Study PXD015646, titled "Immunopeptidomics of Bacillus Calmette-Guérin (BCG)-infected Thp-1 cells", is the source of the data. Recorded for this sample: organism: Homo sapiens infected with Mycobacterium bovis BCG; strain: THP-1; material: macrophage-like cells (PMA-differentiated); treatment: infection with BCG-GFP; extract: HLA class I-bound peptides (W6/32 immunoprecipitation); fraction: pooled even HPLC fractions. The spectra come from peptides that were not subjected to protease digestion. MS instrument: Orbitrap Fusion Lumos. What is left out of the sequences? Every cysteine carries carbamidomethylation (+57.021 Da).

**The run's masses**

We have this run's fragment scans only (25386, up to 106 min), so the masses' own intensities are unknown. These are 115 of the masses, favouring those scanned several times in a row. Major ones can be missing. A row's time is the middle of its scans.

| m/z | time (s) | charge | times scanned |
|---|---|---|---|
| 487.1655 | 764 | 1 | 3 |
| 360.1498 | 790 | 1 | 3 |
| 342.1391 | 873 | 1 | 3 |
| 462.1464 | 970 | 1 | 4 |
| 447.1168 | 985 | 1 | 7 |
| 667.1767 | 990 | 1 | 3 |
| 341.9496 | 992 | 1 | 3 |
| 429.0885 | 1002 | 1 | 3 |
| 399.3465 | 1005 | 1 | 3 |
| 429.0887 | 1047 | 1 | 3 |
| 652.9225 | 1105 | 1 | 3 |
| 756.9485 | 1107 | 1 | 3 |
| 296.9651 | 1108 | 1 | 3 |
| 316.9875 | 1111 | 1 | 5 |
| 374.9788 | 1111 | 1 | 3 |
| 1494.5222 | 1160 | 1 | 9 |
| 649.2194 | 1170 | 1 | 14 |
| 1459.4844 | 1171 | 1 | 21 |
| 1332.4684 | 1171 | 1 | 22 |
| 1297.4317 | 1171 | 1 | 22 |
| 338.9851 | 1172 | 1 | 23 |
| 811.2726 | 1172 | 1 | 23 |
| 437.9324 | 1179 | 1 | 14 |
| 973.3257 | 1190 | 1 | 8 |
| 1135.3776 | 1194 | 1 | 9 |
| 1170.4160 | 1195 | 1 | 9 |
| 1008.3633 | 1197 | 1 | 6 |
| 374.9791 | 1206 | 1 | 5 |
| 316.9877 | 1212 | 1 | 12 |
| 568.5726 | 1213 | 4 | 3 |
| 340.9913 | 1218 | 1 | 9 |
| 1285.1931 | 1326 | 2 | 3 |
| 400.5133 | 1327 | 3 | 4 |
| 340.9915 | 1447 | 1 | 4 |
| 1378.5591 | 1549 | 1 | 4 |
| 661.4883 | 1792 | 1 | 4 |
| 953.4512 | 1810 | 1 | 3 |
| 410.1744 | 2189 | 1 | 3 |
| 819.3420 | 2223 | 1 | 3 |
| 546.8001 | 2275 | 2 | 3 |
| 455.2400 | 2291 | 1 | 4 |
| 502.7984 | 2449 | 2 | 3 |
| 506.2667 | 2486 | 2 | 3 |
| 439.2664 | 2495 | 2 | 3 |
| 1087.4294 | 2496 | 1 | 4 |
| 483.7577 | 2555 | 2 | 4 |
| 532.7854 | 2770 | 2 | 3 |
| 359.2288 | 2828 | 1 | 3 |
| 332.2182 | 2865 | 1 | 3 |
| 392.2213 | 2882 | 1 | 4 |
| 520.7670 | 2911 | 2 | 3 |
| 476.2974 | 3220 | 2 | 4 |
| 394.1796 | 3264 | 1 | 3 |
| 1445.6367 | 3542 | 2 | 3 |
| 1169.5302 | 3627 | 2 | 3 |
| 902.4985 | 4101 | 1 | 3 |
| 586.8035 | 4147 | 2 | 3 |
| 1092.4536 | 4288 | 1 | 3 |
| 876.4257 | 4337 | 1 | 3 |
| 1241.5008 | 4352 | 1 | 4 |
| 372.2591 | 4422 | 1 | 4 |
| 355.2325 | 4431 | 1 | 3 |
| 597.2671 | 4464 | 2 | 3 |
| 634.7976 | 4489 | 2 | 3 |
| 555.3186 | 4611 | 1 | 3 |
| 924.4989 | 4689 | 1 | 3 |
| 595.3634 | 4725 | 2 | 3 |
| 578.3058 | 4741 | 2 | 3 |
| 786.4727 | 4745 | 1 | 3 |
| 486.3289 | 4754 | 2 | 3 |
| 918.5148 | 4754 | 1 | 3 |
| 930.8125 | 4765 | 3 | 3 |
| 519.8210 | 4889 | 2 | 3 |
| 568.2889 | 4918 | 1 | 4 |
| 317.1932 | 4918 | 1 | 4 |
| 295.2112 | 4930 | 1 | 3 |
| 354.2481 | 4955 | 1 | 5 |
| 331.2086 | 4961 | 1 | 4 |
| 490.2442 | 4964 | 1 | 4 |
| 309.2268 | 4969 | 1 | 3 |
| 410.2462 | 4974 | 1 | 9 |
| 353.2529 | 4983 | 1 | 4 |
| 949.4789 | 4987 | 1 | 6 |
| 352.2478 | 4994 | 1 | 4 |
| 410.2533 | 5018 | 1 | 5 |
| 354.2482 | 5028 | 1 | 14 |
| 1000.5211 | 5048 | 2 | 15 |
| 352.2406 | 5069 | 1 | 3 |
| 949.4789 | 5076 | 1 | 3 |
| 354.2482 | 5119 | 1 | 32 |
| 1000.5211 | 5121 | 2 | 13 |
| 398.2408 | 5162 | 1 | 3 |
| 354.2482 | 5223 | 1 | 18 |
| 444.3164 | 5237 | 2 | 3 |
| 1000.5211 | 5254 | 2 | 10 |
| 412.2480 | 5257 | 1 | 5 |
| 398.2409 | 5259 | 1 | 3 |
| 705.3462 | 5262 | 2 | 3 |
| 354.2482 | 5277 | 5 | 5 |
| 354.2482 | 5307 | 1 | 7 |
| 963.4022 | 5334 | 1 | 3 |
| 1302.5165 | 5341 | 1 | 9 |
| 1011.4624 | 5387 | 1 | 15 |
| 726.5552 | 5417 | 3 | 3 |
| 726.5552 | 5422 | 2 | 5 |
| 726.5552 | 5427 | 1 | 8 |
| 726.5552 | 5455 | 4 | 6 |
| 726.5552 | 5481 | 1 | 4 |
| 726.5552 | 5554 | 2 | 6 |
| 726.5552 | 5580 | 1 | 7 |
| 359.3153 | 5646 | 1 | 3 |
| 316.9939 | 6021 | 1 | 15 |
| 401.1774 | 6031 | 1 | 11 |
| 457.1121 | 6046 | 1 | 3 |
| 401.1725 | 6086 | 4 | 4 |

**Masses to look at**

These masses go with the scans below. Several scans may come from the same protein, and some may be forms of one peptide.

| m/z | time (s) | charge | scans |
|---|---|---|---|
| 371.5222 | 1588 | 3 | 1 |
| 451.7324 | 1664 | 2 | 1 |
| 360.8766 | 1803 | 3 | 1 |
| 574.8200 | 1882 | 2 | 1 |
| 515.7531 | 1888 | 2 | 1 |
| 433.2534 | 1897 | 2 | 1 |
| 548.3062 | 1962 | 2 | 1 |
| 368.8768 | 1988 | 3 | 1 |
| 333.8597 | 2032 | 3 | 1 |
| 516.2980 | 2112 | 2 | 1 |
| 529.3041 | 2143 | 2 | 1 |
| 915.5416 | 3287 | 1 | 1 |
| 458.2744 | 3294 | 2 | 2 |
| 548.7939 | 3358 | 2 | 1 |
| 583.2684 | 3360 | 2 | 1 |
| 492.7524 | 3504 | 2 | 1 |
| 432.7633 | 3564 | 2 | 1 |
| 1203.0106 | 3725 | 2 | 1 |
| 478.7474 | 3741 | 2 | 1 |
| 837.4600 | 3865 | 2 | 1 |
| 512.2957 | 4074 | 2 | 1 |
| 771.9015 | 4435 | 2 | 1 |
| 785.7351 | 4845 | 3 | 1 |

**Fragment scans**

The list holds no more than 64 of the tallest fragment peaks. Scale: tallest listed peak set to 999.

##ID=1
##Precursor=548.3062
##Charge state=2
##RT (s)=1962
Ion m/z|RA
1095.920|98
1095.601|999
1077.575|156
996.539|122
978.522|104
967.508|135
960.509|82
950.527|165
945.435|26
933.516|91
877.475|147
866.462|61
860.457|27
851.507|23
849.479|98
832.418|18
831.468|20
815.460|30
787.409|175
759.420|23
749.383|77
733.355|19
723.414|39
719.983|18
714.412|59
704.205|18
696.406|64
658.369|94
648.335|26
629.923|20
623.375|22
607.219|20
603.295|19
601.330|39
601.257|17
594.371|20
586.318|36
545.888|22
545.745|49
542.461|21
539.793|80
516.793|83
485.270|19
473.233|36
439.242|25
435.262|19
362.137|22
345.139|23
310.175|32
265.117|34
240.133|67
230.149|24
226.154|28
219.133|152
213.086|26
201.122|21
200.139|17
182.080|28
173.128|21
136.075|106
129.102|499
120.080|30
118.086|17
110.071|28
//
Fragment assignments: {"y1 +V": 118.086, "y2 +T": 219.133, "y5 +KLY": 623.375, "y7 +NE": 866.462, "y8 +T": 967.508, "b2 +KT": 230.149, "b4 +NE": 473.233, "b5 +K": 601.330, "b6 +L": 714.412, "b7 +Y": 877.475, "b7^2+": 439.242, "b8 +T": 978.522, "y2-H2O": 201.122, "b6-H2O": 696.406, "b8-H2O": 960.509, "a7": 849.479, "a8": 950.527, "prec-NH3^2+": 539.793, "prec": 1095.601, "int(TNE)": 345.139, "int(NEKL)": 485.270, "imm. Y": 136.075}
Ranked matches:
1) KTNEKLYTV, probability 99%

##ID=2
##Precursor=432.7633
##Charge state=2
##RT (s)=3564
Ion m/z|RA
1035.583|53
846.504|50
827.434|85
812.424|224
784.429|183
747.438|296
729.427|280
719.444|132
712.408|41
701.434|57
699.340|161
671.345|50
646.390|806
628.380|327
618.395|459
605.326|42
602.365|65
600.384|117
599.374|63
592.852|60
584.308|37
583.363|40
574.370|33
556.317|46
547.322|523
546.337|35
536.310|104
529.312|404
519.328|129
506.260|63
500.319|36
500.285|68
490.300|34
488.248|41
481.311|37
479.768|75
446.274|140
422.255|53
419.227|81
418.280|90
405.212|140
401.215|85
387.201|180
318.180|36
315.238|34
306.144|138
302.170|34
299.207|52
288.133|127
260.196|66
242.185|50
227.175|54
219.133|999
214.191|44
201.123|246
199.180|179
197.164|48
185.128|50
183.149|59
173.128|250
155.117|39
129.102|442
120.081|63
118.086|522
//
Fragment assignments: {"y1 +V": 118.086, "y2 +T": 219.133, "b2 +KL": 242.185, "b3 +G": 299.207, "b4 +F": 446.274, "b5 +T": 547.322, "b6 +V": 646.390, "b7 +T": 747.438, "y2-H2O": 201.123, "y6-H2O": 605.326, "b5-H2O": 529.312, "b6-H2O": 628.380, "b7-H2O": 729.427, "a2": 214.191, "a4": 418.280, "a5": 519.328, "a6": 618.395, "a7": 719.444, "int(GFT-H2O)": 288.133, "int(TVT)": 302.170, "int(GFT)": 306.144, "int(LGF)": 318.180, "int(GFTV)": 405.212, "int(LGFT)": 419.227, "imm. F": 120.081}
Ranked matches:
1) KLGFTVTV, probability 95%

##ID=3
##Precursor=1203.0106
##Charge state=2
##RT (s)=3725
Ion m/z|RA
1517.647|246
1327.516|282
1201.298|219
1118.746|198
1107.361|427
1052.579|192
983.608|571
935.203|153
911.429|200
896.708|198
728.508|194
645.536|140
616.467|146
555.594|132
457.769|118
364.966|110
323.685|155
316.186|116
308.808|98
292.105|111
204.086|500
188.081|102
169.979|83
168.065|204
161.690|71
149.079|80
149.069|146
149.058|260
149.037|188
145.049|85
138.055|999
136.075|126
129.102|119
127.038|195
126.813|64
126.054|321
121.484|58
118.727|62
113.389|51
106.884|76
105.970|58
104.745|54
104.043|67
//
Fragment assignments: no assignments
Ranked matches: not identified

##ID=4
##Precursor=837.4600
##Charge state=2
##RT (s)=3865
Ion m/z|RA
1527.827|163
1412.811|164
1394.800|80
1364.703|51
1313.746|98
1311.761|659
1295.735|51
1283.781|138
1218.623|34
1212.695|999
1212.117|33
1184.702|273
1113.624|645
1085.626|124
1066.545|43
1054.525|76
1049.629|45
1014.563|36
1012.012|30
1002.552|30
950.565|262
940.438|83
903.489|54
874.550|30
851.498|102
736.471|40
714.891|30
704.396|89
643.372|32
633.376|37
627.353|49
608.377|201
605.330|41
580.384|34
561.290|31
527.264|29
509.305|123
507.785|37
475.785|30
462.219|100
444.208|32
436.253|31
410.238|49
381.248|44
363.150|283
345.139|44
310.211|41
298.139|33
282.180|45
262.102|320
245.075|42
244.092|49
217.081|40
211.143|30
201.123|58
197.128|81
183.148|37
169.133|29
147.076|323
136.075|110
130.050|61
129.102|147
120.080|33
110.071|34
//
Fragment assignments: {"y1 +Q": 147.076, "y2 +D": 262.102, "y3 +T": 363.150, "y4 +V": 462.219, "y5 +V": 561.290, "y9": 1066.545, "y12 +AQV": 1364.703, "b2 +VP": 197.128, "b3 +I": 310.211, "b4 +A": 381.248, "b5 +Q": 509.305, "b6 +V": 608.377, "b7 +K": 736.471, "b8 +D": 851.498, "b9 +V": 950.565, "b9^2+": 475.785, "b10 +Y": 1113.624, "b11 +V": 1212.695, "b12 +V": 1311.761, "b13 +T": 1412.811, "b14 +D": 1527.827, "y1-NH3": 130.050, "y2-H2O": 244.092, "y2-NH3": 245.075, "y3-H2O": 345.139, "y4-H2O": 444.208, "b13-H2O": 1394.800, "a2": 169.133, "a6": 580.384, "a10": 1085.626, "a11": 1184.702, "int(PI-CO)": 183.148, "int(VT)": 201.123, "int(PI)": 211.143, "int(TD)": 217.081, "int(PIA)": 282.180, "int(PIAQ)": 410.238, "imm. Y": 136.075}
Ranked matches:
1) VPIAQVKDVYVVTDQ, probability 99%

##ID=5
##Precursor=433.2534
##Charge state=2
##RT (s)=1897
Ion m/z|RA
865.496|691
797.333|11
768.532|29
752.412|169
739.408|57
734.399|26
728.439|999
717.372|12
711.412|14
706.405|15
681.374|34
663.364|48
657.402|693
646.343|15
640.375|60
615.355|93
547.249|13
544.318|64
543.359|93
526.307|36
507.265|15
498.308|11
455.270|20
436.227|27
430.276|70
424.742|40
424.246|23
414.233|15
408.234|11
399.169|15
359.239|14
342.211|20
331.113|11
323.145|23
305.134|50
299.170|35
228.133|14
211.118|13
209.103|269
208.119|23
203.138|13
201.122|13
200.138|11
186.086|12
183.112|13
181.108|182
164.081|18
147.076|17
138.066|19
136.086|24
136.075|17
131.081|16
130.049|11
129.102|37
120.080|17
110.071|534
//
Fragment assignments: {"y2 +AL": 203.138, "y3 +R": 359.239, "y4 +A": 430.276, "y5 +L": 543.359, "y6 +N": 657.402, "y7 +A": 728.439, "b2 +HA": 209.103, "b3 +N": 323.145, "b4 +L": 436.227, "b5 +A": 507.265, "b6 +R": 663.364, "b7 +A": 734.399, "y3-NH3": 342.211, "y6-NH3": 640.375, "y7-NH3": 711.412, "b3-H2O": 305.134, "b6-NH3": 646.343, "b7-NH3": 717.372, "a2": 181.108, "a4": 408.234, "a7": 706.405, "prec-H2O^2+": 424.246, "prec-NH3^2+": 424.742, "prec": 865.496, "int(AN)": 186.086, "int(NL-CO)": 200.138, "int(NL)": 228.133, "int(ANL)": 299.170, "int(NLAR)": 455.270, "imm. H": 110.071}
Ranked matches:
1) HANLARAL, probability 99%

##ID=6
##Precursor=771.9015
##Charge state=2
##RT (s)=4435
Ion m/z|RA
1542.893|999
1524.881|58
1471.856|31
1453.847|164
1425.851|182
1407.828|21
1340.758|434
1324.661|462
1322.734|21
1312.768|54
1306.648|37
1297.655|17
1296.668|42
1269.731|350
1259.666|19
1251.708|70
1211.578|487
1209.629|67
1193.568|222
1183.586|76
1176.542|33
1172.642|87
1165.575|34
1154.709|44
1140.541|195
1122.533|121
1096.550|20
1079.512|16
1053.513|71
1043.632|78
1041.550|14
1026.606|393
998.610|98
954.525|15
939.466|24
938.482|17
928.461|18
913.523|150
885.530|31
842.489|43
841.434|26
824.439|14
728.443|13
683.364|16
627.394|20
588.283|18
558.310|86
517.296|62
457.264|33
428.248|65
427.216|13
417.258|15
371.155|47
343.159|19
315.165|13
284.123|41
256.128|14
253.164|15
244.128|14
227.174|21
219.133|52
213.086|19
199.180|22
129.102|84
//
Fragment assignments: {"y2 +IS": 219.133, "y11": 1172.642, "y12 +S": 1259.666, "b2 +DP": 213.086, "b3 +A": 284.123, "b4 +S": 371.155, "b9": 939.466, "b10 +N": 1053.513, "b11 +S": 1140.541, "b12 +A": 1211.578, "b13 +L": 1324.661, "b11-H2O": 1122.533, "b12-H2O": 1193.568, "b13-H2O": 1306.648, "a3": 256.128, "a4": 343.159, "a12": 1183.586, "a13": 1296.668, "int(PLRMAN)": 683.364}
Ranked matches:
1) DPASPLRMANSALIS, probability 99%

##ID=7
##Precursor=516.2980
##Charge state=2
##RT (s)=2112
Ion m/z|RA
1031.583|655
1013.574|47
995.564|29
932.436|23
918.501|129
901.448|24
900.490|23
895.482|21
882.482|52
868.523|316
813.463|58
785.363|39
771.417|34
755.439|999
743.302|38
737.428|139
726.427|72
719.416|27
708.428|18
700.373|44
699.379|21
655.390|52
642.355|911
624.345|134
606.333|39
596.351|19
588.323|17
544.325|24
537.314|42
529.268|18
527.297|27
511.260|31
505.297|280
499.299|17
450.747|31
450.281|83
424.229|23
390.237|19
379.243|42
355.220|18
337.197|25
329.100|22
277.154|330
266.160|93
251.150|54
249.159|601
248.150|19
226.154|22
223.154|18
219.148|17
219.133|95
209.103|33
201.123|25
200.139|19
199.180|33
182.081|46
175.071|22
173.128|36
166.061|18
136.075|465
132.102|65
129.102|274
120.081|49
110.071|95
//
Fragment assignments: {"y1 +L": 132.102, "y2 +S": 219.133, "y5 +KAS": 505.297, "y6 +H": 642.355, "y7 +I": 755.439, "y8 +L": 868.523, "b2 +YL": 277.154, "b3 +I": 390.237, "b4 +H": 527.297, "b5 +K": 655.390, "b6 +A": 726.427, "b7 +S": 813.463, "b8 +S": 900.490, "b8^2+": 450.747, "y2-H2O": 201.123, "y6-H2O": 624.345, "y7-H2O": 737.428, "b8-H2O": 882.482, "a2": 249.159, "a4": 499.299, "prec": 1031.583, "int(SS)": 175.071, "int(KA)": 200.139, "int(IH-CO)": 223.154, "int(IH)": 251.150, "int(HK)": 266.160, "int(HKA)": 337.197, "int(IHK)": 379.243, "int(HKAS)": 424.229, "int(IHKA)": 450.281, "imm. H": 110.071, "imm. Y": 136.075}
Ranked matches:
1) YLIHKASSL, probability 99%

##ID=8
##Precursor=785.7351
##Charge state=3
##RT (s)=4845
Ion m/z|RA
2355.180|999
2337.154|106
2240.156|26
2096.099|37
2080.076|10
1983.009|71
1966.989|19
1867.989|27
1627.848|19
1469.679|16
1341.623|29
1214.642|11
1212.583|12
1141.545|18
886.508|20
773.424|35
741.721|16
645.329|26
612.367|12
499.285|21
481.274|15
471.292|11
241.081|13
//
Fragment assignments: {"y5": 645.329, "y6 +K": 773.424, "y7 +L": 886.508, "y10 +AEQ": 1214.642, "y13 +RQE": 1627.848, "b9": 1141.545, "b10 +A": 1212.583, "b11 +E": 1341.623, "b12 +Q": 1469.679, "y16-NH3": 1966.989, "y17-NH3": 2080.076, "b2-H2O": 241.081, "prec": 2355.180}
Ranked matches:
1) [Acetyl]-SELDQLRQEAEQLKNQIRD, probability 90%

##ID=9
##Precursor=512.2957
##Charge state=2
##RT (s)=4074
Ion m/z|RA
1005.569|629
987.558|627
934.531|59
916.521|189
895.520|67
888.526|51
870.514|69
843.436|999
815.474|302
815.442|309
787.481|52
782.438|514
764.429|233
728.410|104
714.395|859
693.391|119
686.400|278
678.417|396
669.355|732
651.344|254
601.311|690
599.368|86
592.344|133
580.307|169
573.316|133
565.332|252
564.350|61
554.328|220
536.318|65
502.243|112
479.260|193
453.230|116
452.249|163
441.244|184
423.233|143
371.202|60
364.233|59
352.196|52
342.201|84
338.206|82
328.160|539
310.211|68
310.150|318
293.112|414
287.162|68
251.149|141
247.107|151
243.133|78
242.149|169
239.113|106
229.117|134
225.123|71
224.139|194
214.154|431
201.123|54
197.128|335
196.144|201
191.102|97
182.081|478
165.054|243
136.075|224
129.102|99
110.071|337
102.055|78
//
Fragment assignments: {"y2 +TA": 191.102, "y3 +H": 328.160, "y4 +I": 441.244, "y5 +I": 554.328, "y6 +D": 669.355, "y7 +I": 782.438, "y8 +L": 895.520, "b2 +QL": 242.149, "b8": 934.531, "y3-H2O": 310.150, "y4-H2O": 423.233, "y5-H2O": 536.318, "y6-H2O": 651.344, "y7-H2O": 764.429, "b2-H2O": 224.139, "b2-NH3": 225.123, "b3-NH3": 338.206, "b4-H2O": 452.249, "b4-NH3": 453.230, "b5-H2O": 565.332, "b6-H2O": 678.417, "b7-H2O": 815.474, "b8-H2O": 916.521, "a2": 214.154, "int(ID-CO)": 201.123, "int(ID)": 229.117, "int(HT)": 239.113, "int(IH)": 251.149, "int(LID)": 342.201, "int(IHT)": 352.196, "int(IIH)": 364.233, "int(DIIH)": 479.260, "imm. H": 110.071}
Ranked matches:
1) QLIDIIHTA, probability 99%

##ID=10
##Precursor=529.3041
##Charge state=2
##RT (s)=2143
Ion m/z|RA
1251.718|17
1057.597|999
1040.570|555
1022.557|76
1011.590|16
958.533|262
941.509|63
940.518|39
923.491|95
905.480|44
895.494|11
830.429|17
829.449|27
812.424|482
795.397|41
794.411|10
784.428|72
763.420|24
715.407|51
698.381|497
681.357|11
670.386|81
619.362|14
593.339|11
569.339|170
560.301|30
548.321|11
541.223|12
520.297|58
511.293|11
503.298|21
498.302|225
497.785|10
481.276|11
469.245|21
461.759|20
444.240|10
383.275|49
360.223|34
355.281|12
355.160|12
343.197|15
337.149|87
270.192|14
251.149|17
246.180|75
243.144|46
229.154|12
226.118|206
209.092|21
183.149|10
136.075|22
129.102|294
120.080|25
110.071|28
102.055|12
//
Fragment assignments: {"y2 +KV": 246.180, "y3 +N": 360.223, "y5 +AE": 560.301, "b2 +RL": 270.192, "b3 +L": 383.275, "b4 +D": 498.302, "b5 +A": 569.339, "b6 +E": 698.381, "b7 +N": 812.424, "b8 +K": 940.518, "y2-NH3": 229.154, "y3-NH3": 343.197, "b4-NH3": 481.276, "b6-NH3": 681.357, "b7-H2O": 794.411, "b7-NH3": 795.397, "b8-NH3": 923.491, "b8-H2O^2+": 461.759, "a3": 355.281, "a6": 670.386, "a7": 784.428, "prec-H2O^2+": 520.297, "prec": 1057.597, "imm. E": 102.055}
Ranked matches:
1) RLLDAENKV, probability 99%

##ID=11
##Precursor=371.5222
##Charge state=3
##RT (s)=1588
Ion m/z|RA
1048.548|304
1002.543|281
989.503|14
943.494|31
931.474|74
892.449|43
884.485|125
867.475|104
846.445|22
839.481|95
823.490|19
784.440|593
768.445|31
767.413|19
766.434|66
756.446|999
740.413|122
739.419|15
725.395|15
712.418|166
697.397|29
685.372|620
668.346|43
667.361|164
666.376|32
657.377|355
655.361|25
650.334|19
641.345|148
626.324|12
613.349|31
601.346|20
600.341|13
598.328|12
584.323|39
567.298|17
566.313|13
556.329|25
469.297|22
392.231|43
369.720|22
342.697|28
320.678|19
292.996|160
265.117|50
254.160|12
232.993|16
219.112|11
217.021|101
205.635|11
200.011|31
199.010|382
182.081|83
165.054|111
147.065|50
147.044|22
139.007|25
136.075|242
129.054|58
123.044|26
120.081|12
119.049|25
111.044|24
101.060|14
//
Fragment assignments: {"y1 +Y": 182.081, "b2 +RP": 254.160, "b3^2+ +R": 205.635, "b5 +SS": 584.323, "b6 +T": 685.372, "b7 +V": 784.440, "b8 +M[Oxidation]": 931.474, "y2-CH4SO": 265.117, "y8-CH4SO": 892.449, "b5-H2O": 566.313, "b5-NH3": 567.298, "b6-H2O": 667.361, "b6-NH3": 668.346, "b7-H2O": 766.434, "b7-NH3": 767.413, "b8-CH4SO": 867.475, "a5": 556.329, "a6": 657.377, "a7": 756.446, "imm. Y": 136.075}
Ranked matches:
1) RPRSSTVM[Oxidation]Y, probability 99%

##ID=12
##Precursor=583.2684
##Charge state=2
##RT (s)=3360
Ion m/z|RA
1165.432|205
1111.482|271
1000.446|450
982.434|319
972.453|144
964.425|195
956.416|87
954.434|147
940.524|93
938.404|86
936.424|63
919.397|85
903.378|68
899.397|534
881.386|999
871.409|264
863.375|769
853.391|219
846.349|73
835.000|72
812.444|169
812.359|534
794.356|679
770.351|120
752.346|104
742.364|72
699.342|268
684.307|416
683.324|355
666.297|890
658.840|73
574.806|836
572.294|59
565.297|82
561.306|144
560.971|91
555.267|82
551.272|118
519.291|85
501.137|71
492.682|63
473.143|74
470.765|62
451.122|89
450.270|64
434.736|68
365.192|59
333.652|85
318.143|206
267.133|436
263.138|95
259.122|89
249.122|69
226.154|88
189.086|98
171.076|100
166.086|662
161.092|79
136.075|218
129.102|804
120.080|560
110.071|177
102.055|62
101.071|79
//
Fragment assignments: {"y1 +F": 166.086, "y2 +T": 267.133, "b5": 684.307, "b6 +Q": 812.359, "b7 +S": 899.397, "b8 +T": 1000.446, "y2-H2O": 249.122, "b3-H2O": 365.192, "b4-H2O": 551.272, "b5-H2O": 666.297, "b5-H2O^2+": 333.652, "b6-H2O": 794.356, "b7-H2O": 881.386, "b8-H2O": 982.434, "a1": 102.055, "a8": 972.453, "int(ST-CO)": 161.092, "int(ST-H2O)": 171.076, "int(ST)": 189.086, "int(PRWD)": 555.267, "int(PRWDQ)": 683.324, "int(PRWDQS)": 770.351, "imm. Q": 101.071, "imm. F": 120.080}
Ranked matches:
1) EPRWDQSTF, probability 99%

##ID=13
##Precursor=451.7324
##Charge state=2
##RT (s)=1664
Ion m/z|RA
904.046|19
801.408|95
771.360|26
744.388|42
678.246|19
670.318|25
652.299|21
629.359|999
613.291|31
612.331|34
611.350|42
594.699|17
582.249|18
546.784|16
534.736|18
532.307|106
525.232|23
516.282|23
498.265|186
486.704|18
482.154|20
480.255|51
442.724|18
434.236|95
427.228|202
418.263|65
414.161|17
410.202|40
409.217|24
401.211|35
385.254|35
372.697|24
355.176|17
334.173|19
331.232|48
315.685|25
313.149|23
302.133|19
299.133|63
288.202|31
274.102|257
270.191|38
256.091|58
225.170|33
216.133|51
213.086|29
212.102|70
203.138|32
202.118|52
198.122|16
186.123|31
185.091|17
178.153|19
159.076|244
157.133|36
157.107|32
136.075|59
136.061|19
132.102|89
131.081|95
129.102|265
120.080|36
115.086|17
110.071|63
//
Fragment assignments: {"y1 +L": 132.102, "y2 +A": 203.138, "y3 +K": 331.232, "y4 +S": 418.263, "y5 +N": 532.307, "y6 +P": 629.359, "y7 +D": 744.388, "y7^2+": 372.697, "y8 +G": 801.408, "y8^2+": 401.211, "b2 +TG": 159.076, "b3 +D": 274.102, "b8": 771.360, "y6-H2O": 611.350, "y6-NH3": 612.331, "b3-H2O": 256.091, "a2": 131.081, "prec-H2O^2+": 442.724, "int(DP-CO)": 185.091, "int(SK-H2O)": 198.122, "int(PN)": 212.102, "int(DP)": 213.086, "int(SK)": 216.133, "int(PNS)": 299.133, "int(DPNS)": 414.161, "int(PNSK)": 427.228, "int(PNSKA)": 498.265}
Ranked matches:
1) TGDPNSKAL, probability 99%

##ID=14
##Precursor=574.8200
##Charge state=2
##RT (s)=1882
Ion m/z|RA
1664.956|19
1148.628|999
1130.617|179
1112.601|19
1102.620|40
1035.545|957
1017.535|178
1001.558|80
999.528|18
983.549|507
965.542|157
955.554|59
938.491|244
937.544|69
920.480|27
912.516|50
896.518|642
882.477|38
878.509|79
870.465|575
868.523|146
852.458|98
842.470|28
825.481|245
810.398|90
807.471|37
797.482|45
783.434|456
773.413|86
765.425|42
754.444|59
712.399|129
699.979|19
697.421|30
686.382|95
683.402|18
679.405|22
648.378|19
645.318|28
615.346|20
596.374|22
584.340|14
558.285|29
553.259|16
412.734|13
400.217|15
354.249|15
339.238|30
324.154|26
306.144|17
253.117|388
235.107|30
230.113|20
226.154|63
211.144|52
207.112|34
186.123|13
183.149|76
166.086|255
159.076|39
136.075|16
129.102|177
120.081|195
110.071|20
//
Fragment assignments: {"y1 +F": 166.086, "y2 +S": 253.117, "y3 +A": 324.154, "y6 +TGA": 553.259, "y8 +KE": 810.398, "y9 +K": 938.491, "y10 +P": 1035.545, "b2 +LP": 211.144, "b3 +K": 339.238, "b5 +KE": 596.374, "b6 +T": 697.421, "b7 +G": 754.444, "b8 +A": 825.481, "b9 +A": 896.518, "b10 +S": 983.549, "y2-H2O": 235.107, "y3-H2O": 306.144, "y9-H2O": 920.480, "y10-H2O": 1017.535, "b6-H2O": 679.405, "b8-H2O": 807.471, "b9-H2O": 878.509, "b10-H2O": 965.542, "a2": 183.149, "a8": 797.482, "a9": 868.523, "a10": 955.554, "prec": 1148.628, "int(TG)": 159.076, "int(PK)": 226.154, "int(TGA)": 230.113, "int(PKK)": 354.249, "int(PKKET)": 584.340, "imm. F": 120.081}
Ranked matches:
1) LPKKETGAASF, probability 99%

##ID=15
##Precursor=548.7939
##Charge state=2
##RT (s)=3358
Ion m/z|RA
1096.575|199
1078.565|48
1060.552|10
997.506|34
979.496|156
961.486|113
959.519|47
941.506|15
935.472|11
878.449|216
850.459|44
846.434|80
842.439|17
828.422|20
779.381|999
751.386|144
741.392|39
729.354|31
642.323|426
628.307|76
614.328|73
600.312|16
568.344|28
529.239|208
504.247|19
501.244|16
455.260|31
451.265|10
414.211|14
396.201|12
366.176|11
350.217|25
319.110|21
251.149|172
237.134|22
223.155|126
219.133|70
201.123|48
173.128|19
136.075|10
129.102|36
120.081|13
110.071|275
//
Fragment assignments: {"y2 +TV": 219.133, "y4 +HV": 455.260, "y5 +I": 568.344, "y7 +YD": 846.434, "y8 +L": 959.519, "b2 +HL": 251.149, "b3 +Y": 414.211, "b4 +D": 529.239, "b5 +I": 642.323, "b6 +H": 779.381, "b7 +V": 878.449, "b8 +T": 979.496, "y2-H2O": 201.123, "y7-H2O": 828.422, "y8-H2O": 941.506, "b3-H2O": 396.201, "b8-H2O": 961.486, "a2": 223.155, "a4": 501.244, "a5": 614.328, "a6": 751.386, "a7": 850.459, "prec": 1096.575, "int(HV)": 237.134, "int(IHV)": 350.217, "int(DIH)": 366.176, "int(IHVT)": 451.265, "imm. H": 110.071, "imm. Y": 136.075}
Ranked matches:
1) HLYDIHVTV, probability 99%

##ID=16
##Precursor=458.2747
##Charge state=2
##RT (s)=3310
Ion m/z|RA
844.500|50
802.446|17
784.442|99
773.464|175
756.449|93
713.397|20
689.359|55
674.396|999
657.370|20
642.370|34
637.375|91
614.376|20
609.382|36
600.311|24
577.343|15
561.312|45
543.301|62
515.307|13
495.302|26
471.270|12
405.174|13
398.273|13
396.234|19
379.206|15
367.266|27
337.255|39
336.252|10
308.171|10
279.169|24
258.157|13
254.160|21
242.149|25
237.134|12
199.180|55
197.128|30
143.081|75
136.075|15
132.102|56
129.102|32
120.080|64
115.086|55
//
Fragment assignments: {"y1 +L": 132.102, "y2 +F": 279.169, "y5 +RAA": 577.343, "y6 +P": 674.396, "y7 +V": 773.464, "y8 +A": 844.500, "b2 +AA": 143.081, "b3 +V": 242.149, "b5 +PR": 495.302, "b7 +AA": 637.375, "b8 +F": 784.442, "y6-NH3": 657.370, "a2": 115.086, "a7": 609.382, "a8": 756.449, "int(VP)": 197.128, "int(PR)": 254.160, "int(PRAA)": 396.234, "int(PRAAF)": 543.301, "imm. F": 120.080}
Ranked matches:
1) AAVPRAAFL, probability 99%

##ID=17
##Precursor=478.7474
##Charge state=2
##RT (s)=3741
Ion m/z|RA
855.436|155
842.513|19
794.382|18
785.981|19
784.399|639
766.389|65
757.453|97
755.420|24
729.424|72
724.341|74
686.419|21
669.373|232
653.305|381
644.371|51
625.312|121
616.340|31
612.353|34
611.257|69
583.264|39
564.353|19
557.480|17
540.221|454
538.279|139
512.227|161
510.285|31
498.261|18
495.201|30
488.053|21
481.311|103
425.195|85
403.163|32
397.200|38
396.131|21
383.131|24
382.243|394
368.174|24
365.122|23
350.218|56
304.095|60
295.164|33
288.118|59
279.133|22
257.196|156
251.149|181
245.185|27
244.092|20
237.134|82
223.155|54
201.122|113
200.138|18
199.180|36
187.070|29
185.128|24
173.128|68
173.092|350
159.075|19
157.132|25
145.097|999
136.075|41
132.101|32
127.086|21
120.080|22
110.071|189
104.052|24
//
Fragment assignments: {"y1 +L": 132.101, "y2 +L": 245.185, "y3 +H": 382.243, "y4 +V": 481.311, "y5 +M": 612.353, "y6 +G": 669.373, "y7 +D": 784.399, "y8 +A": 855.436, "b2 +TA": 173.092, "b3 +D": 288.118, "y7-H2O": 766.389, "a2": 145.097, "int(AD-CO)": 159.075, "int(AD)": 187.070, "int(HL-CO)": 223.155, "int(VH)": 237.134, "int(ADG)": 244.092, "int(HL)": 251.149, "int(DGM)": 304.095, "int(VHL)": 350.218, "int(MVH)": 368.174, "int(DGMV)": 403.163, "int(GMVH)": 425.195, "imm. M": 104.052, "imm. H": 110.071}
Ranked matches:
1) TADGMVHLL, probability 99%

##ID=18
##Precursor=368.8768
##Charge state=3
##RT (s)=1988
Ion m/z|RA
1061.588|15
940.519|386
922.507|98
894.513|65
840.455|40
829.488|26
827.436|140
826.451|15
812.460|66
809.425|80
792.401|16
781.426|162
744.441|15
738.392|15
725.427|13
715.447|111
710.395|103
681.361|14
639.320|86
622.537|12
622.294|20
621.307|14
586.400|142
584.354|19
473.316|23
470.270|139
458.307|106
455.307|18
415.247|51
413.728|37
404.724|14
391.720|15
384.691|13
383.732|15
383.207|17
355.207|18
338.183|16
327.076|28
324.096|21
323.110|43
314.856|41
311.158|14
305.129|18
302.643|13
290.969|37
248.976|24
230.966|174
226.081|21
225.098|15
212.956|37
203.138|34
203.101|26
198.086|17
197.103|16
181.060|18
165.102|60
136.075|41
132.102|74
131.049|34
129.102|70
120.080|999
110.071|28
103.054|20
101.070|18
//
Fragment assignments: {"y1 +L": 132.102, "y2 +A": 203.138, "y4 +RV": 458.307, "y5 +K": 586.400, "y6 +E": 715.447, "y7 +N": 829.488, "y7^2+": 415.247, "y7-NH3": 812.460, "y8-NH3": 940.519, "y8-H2O^2+": 470.270, "int(KRVA)": 455.307, "imm. Q": 101.070, "imm. F": 120.080}
Ranked matches:
1) FQNEKRVAL, probability 99%

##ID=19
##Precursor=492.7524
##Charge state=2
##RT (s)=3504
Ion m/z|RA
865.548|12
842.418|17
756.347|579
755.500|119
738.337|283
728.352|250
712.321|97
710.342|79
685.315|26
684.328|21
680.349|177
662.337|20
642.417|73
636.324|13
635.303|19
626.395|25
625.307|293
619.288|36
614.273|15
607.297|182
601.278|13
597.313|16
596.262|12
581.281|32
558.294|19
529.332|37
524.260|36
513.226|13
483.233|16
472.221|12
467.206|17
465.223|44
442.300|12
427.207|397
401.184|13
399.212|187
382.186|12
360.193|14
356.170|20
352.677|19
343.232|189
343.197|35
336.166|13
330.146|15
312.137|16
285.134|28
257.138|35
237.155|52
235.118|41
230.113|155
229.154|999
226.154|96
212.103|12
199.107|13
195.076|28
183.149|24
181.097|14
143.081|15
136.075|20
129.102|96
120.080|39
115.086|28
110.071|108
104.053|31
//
Fragment assignments: {"y2 +PL": 229.154, "y3 +M": 360.193, "y5 +PT": 558.294, "y7 +FH": 842.418, "b2 +AA": 143.081, "b4 +FH": 427.207, "b5 +P": 524.260, "b6 +T": 625.307, "b7 +M": 756.347, "b6-H2O": 607.297, "b7-H2O": 738.337, "a2": 115.086, "a4": 399.212, "a6": 597.313, "a7": 728.352, "int(PT-H2O)": 181.097, "int(PT)": 199.107, "int(HP)": 235.118, "int(FH-CO)": 257.138, "int(FH)": 285.134, "int(PTM-H2O)": 312.137, "int(PTM)": 330.146, "int(HPT)": 336.166, "int(AFH)": 356.170, "int(FHP)": 382.186, "int(HPTM)": 467.206, "int(FHPT)": 483.233, "imm. M": 104.053, "imm. H": 110.071, "imm. F": 120.080}
Ranked matches:
1) AAFHPTMPL, probability 99%

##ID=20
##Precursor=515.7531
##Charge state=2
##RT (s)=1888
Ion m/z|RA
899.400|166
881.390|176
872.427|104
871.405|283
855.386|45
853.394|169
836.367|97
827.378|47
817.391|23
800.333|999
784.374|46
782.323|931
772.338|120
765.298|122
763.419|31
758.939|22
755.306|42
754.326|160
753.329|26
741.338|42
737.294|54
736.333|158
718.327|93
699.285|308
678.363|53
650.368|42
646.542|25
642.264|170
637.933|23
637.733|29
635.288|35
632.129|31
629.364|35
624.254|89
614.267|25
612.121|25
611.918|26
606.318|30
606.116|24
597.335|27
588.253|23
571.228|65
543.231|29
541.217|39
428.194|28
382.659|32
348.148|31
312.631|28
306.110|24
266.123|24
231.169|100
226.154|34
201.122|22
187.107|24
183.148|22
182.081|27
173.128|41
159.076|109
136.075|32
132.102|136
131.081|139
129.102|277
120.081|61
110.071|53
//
Fragment assignments: {"y1 +L": 132.102, "y2 +V": 231.169, "y5 +HQT": 597.335, "y7 +M[Oxidation]Q": 872.427, "b2 +SA": 159.076, "b3 +M[Oxidation]": 306.110, "b5 +QH": 571.228, "b6 +Q": 699.285, "b7 +T": 800.333, "b8 +V": 899.400, "b6-CH4SO": 635.288, "b7-CH4SO": 736.333, "b7-H2O": 782.323, "b8-H2O": 881.390, "a2": 131.081, "a5": 543.231, "a7": 772.338, "a8": 871.405, "int(TV-CO)": 173.128, "int(TV)": 201.122, "int(QH)": 266.123, "int(M[Oxidation]QHQ)": 541.217, "imm. H": 110.071}
Ranked matches:
1) SAM[Oxidation]QHQTVL, probability 99%

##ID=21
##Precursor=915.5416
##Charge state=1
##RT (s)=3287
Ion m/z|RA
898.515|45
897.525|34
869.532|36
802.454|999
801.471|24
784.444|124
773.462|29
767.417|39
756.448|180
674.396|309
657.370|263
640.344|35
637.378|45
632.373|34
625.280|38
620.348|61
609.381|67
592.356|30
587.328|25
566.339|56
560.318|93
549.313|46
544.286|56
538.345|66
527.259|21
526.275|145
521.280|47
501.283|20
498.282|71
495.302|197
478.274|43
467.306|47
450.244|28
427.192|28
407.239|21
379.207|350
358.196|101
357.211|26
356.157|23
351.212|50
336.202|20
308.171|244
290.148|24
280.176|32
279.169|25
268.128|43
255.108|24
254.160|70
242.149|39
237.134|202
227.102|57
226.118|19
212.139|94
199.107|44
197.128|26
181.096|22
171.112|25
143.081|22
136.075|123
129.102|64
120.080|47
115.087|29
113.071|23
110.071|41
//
The same neutral mass as scan 16, in a different charge state and at about the same time. Recurring here: that scan's b2, b3, b5, b7, b8, y2, y6 and y7.
Fragment assignments: {"y2 +FL": 279.169, "y6": 674.396, "y7 +V": 773.462, "b2 +AA": 143.081, "b3 +V": 242.149, "b5 +PR": 495.302, "b6 +A": 566.339, "b7 +A": 637.378, "b8 +F": 784.444, "y5-NH3": 560.318, "y6-NH3": 657.370, "b5-NH3": 478.274, "b6-NH3": 549.313, "b7-NH3": 620.348, "b8-NH3": 767.417, "a2": 115.087, "a5": 467.306, "a6": 538.345, "a7": 609.381, "a8": 756.448, "prec-H2O": 897.525, "prec-NH3": 898.515, "int(AAF)": 290.148, "imm. F": 120.080}
Ranked matches:
1) AAVPRAAFL, probability 99%

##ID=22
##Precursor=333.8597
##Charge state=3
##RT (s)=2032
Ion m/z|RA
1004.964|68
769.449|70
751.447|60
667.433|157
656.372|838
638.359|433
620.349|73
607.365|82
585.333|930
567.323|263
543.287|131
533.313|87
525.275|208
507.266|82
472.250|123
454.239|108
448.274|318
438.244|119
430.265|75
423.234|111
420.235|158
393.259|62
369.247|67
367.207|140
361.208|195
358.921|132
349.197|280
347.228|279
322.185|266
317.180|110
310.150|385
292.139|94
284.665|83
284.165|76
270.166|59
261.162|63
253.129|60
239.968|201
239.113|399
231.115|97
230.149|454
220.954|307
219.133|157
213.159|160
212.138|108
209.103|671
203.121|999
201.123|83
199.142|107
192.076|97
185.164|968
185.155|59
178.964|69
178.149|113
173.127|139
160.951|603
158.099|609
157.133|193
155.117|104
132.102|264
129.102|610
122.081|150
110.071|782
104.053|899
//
Fragment assignments: {"y1 +L": 132.102, "y2 +S": 219.133, "y3 +K": 347.228, "y4 +T": 448.274, "y5 +H": 585.333, "y6 +A": 656.372, "y7 +I": 769.449, "b2 +MV": 231.115, "y2-H2O": 201.123, "y4-H2O": 430.265, "y5-H2O": 567.323, "y5-H2O^2+": 284.165, "y6-H2O": 638.359, "y7-H2O": 751.447, "a2": 203.121, "int(VI-CO)": 185.164, "int(AH)": 209.103, "int(TK-H2O)": 212.138, "int(VI)": 213.159, "int(TK)": 230.149, "int(HT)": 239.113, "int(AHT-H2O)": 292.139, "int(AHT)": 310.150, "int(TKS)": 317.180, "int(IAH)": 322.185, "int(HTK-H2O)": 349.197, "int(HTK)": 367.207, "int(IAHT)": 423.234, "int(AHTK)": 438.244, "int(HTKS)": 454.239, "imm. M": 104.053, "imm. H": 110.071}
Ranked matches:
1) MVIAHTKSL, probability 99%

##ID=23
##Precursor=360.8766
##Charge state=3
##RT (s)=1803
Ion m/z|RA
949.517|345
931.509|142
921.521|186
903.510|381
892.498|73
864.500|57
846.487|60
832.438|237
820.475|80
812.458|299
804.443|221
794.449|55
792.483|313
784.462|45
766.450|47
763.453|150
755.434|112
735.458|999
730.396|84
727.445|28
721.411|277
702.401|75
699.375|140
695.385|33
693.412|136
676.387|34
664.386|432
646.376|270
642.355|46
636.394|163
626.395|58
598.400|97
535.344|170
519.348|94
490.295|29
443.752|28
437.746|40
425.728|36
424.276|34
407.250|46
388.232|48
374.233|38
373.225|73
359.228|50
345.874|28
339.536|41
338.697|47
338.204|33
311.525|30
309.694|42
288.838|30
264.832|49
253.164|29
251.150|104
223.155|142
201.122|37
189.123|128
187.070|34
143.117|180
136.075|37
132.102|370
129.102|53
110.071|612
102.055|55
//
Fragment assignments: {"y1 +L": 132.102, "y2 +G": 189.123, "b2 +HL": 251.150, "b3 +R": 407.250, "b4 +K": 535.344, "b5 +E": 664.386, "b6 +V": 763.453, "b7 +E": 892.498, "b8 +G": 949.517, "y7-H2O": 812.458, "b5-H2O": 646.376, "b6-H2O^2+": 373.225, "b7-H2O^2+": 437.746, "b8-H2O": 931.509, "a2": 223.155, "a5": 636.394, "a6": 735.458, "a7": 864.500, "a8": 921.521, "int(EG)": 187.070, "imm. E": 102.055, "imm. H": 110.071}
Ranked matches:
1) HLRKEVEGL, probability 99%

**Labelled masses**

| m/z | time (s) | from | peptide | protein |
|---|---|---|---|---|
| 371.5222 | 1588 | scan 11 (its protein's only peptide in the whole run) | RPRSSTVM[Oxidation]Y | ERLEC1 (rests on one peptide) |
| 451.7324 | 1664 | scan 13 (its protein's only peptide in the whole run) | TGDPNSKAL | CES3 (rests on one peptide) |
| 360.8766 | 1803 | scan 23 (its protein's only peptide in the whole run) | HLRKEVEGL | RILPL2 (rests on one peptide) |
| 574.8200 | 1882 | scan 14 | LPKKETGAASF | TPP2 |
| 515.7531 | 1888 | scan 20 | SAM[Oxidation]QHQTVL | SERPING1 |
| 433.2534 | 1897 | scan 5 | HANLARAL | NUMA1 |
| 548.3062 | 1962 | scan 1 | KTNEKLYTV | PDS5A |
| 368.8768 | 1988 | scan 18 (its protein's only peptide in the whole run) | FQNEKRVAL | NNT (rests on one peptide) |
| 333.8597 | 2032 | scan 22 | MVIAHTKSL | GUSB |
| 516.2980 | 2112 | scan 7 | YLIHKASSL | OSBPL1A |
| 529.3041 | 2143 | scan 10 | RLLDAENKV | GUSB |
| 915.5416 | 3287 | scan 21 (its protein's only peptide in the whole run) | AAVPRAAFL | ERP29 (rests on one peptide) |
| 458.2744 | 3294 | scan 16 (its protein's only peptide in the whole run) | AAVPRAAFL | ERP29 (rests on one peptide) |
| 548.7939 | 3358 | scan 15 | HLYDIHVTV | NUDT19 |
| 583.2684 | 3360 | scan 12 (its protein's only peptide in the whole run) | EPRWDQSTF | SFXN1 (or a close relative) (rests on one peptide) |
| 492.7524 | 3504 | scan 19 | AAFHPTMPL | COPA |
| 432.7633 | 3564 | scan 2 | KLGFTVTV | TPP2 |
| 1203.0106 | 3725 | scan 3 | not assigned | - |
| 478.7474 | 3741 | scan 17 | TADGMVHLL | NUDT19 |
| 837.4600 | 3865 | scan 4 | VPIAQVKDVYVVTDQ | GPNMB |
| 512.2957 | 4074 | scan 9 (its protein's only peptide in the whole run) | QLIDIIHTA | TEX10 (rests on one peptide) |
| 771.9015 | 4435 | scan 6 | DPASPLRMANSALIS | GPNMB |
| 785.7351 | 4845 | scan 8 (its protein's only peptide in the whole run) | [Acetyl]-SELDQLRQEAEQLKNQIRD | GNB1 (rests on one peptide) |

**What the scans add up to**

- Scans 2 and 14: 2 peptides of Tripeptidyl-peptidase 2 (TPP2, P29144, Homo sapiens). These scans cover residues 16-26 and 520-527 of its 1249 residues.
- Scans 4 and 6: 2 peptides of Transmembrane glycoprotein NMB (GPNMB, Q14956, Homo sapiens). These scans cover residues 221-235 and 489-503 of its 572 residues.
- Scans 10 and 22: 2 peptides of Beta-glucuronidase (GUSB, P08236, Homo sapiens). These scans cover residues 261-269 and 465-473 of its 651 residues.
- Scans 15 and 17: 2 peptides of Acyl-coenzyme A diphosphatase NUDT19 (NUDT19, A8MXV4, Homo sapiens). These scans cover residues 298-306 and 348-356 of its 375 residues.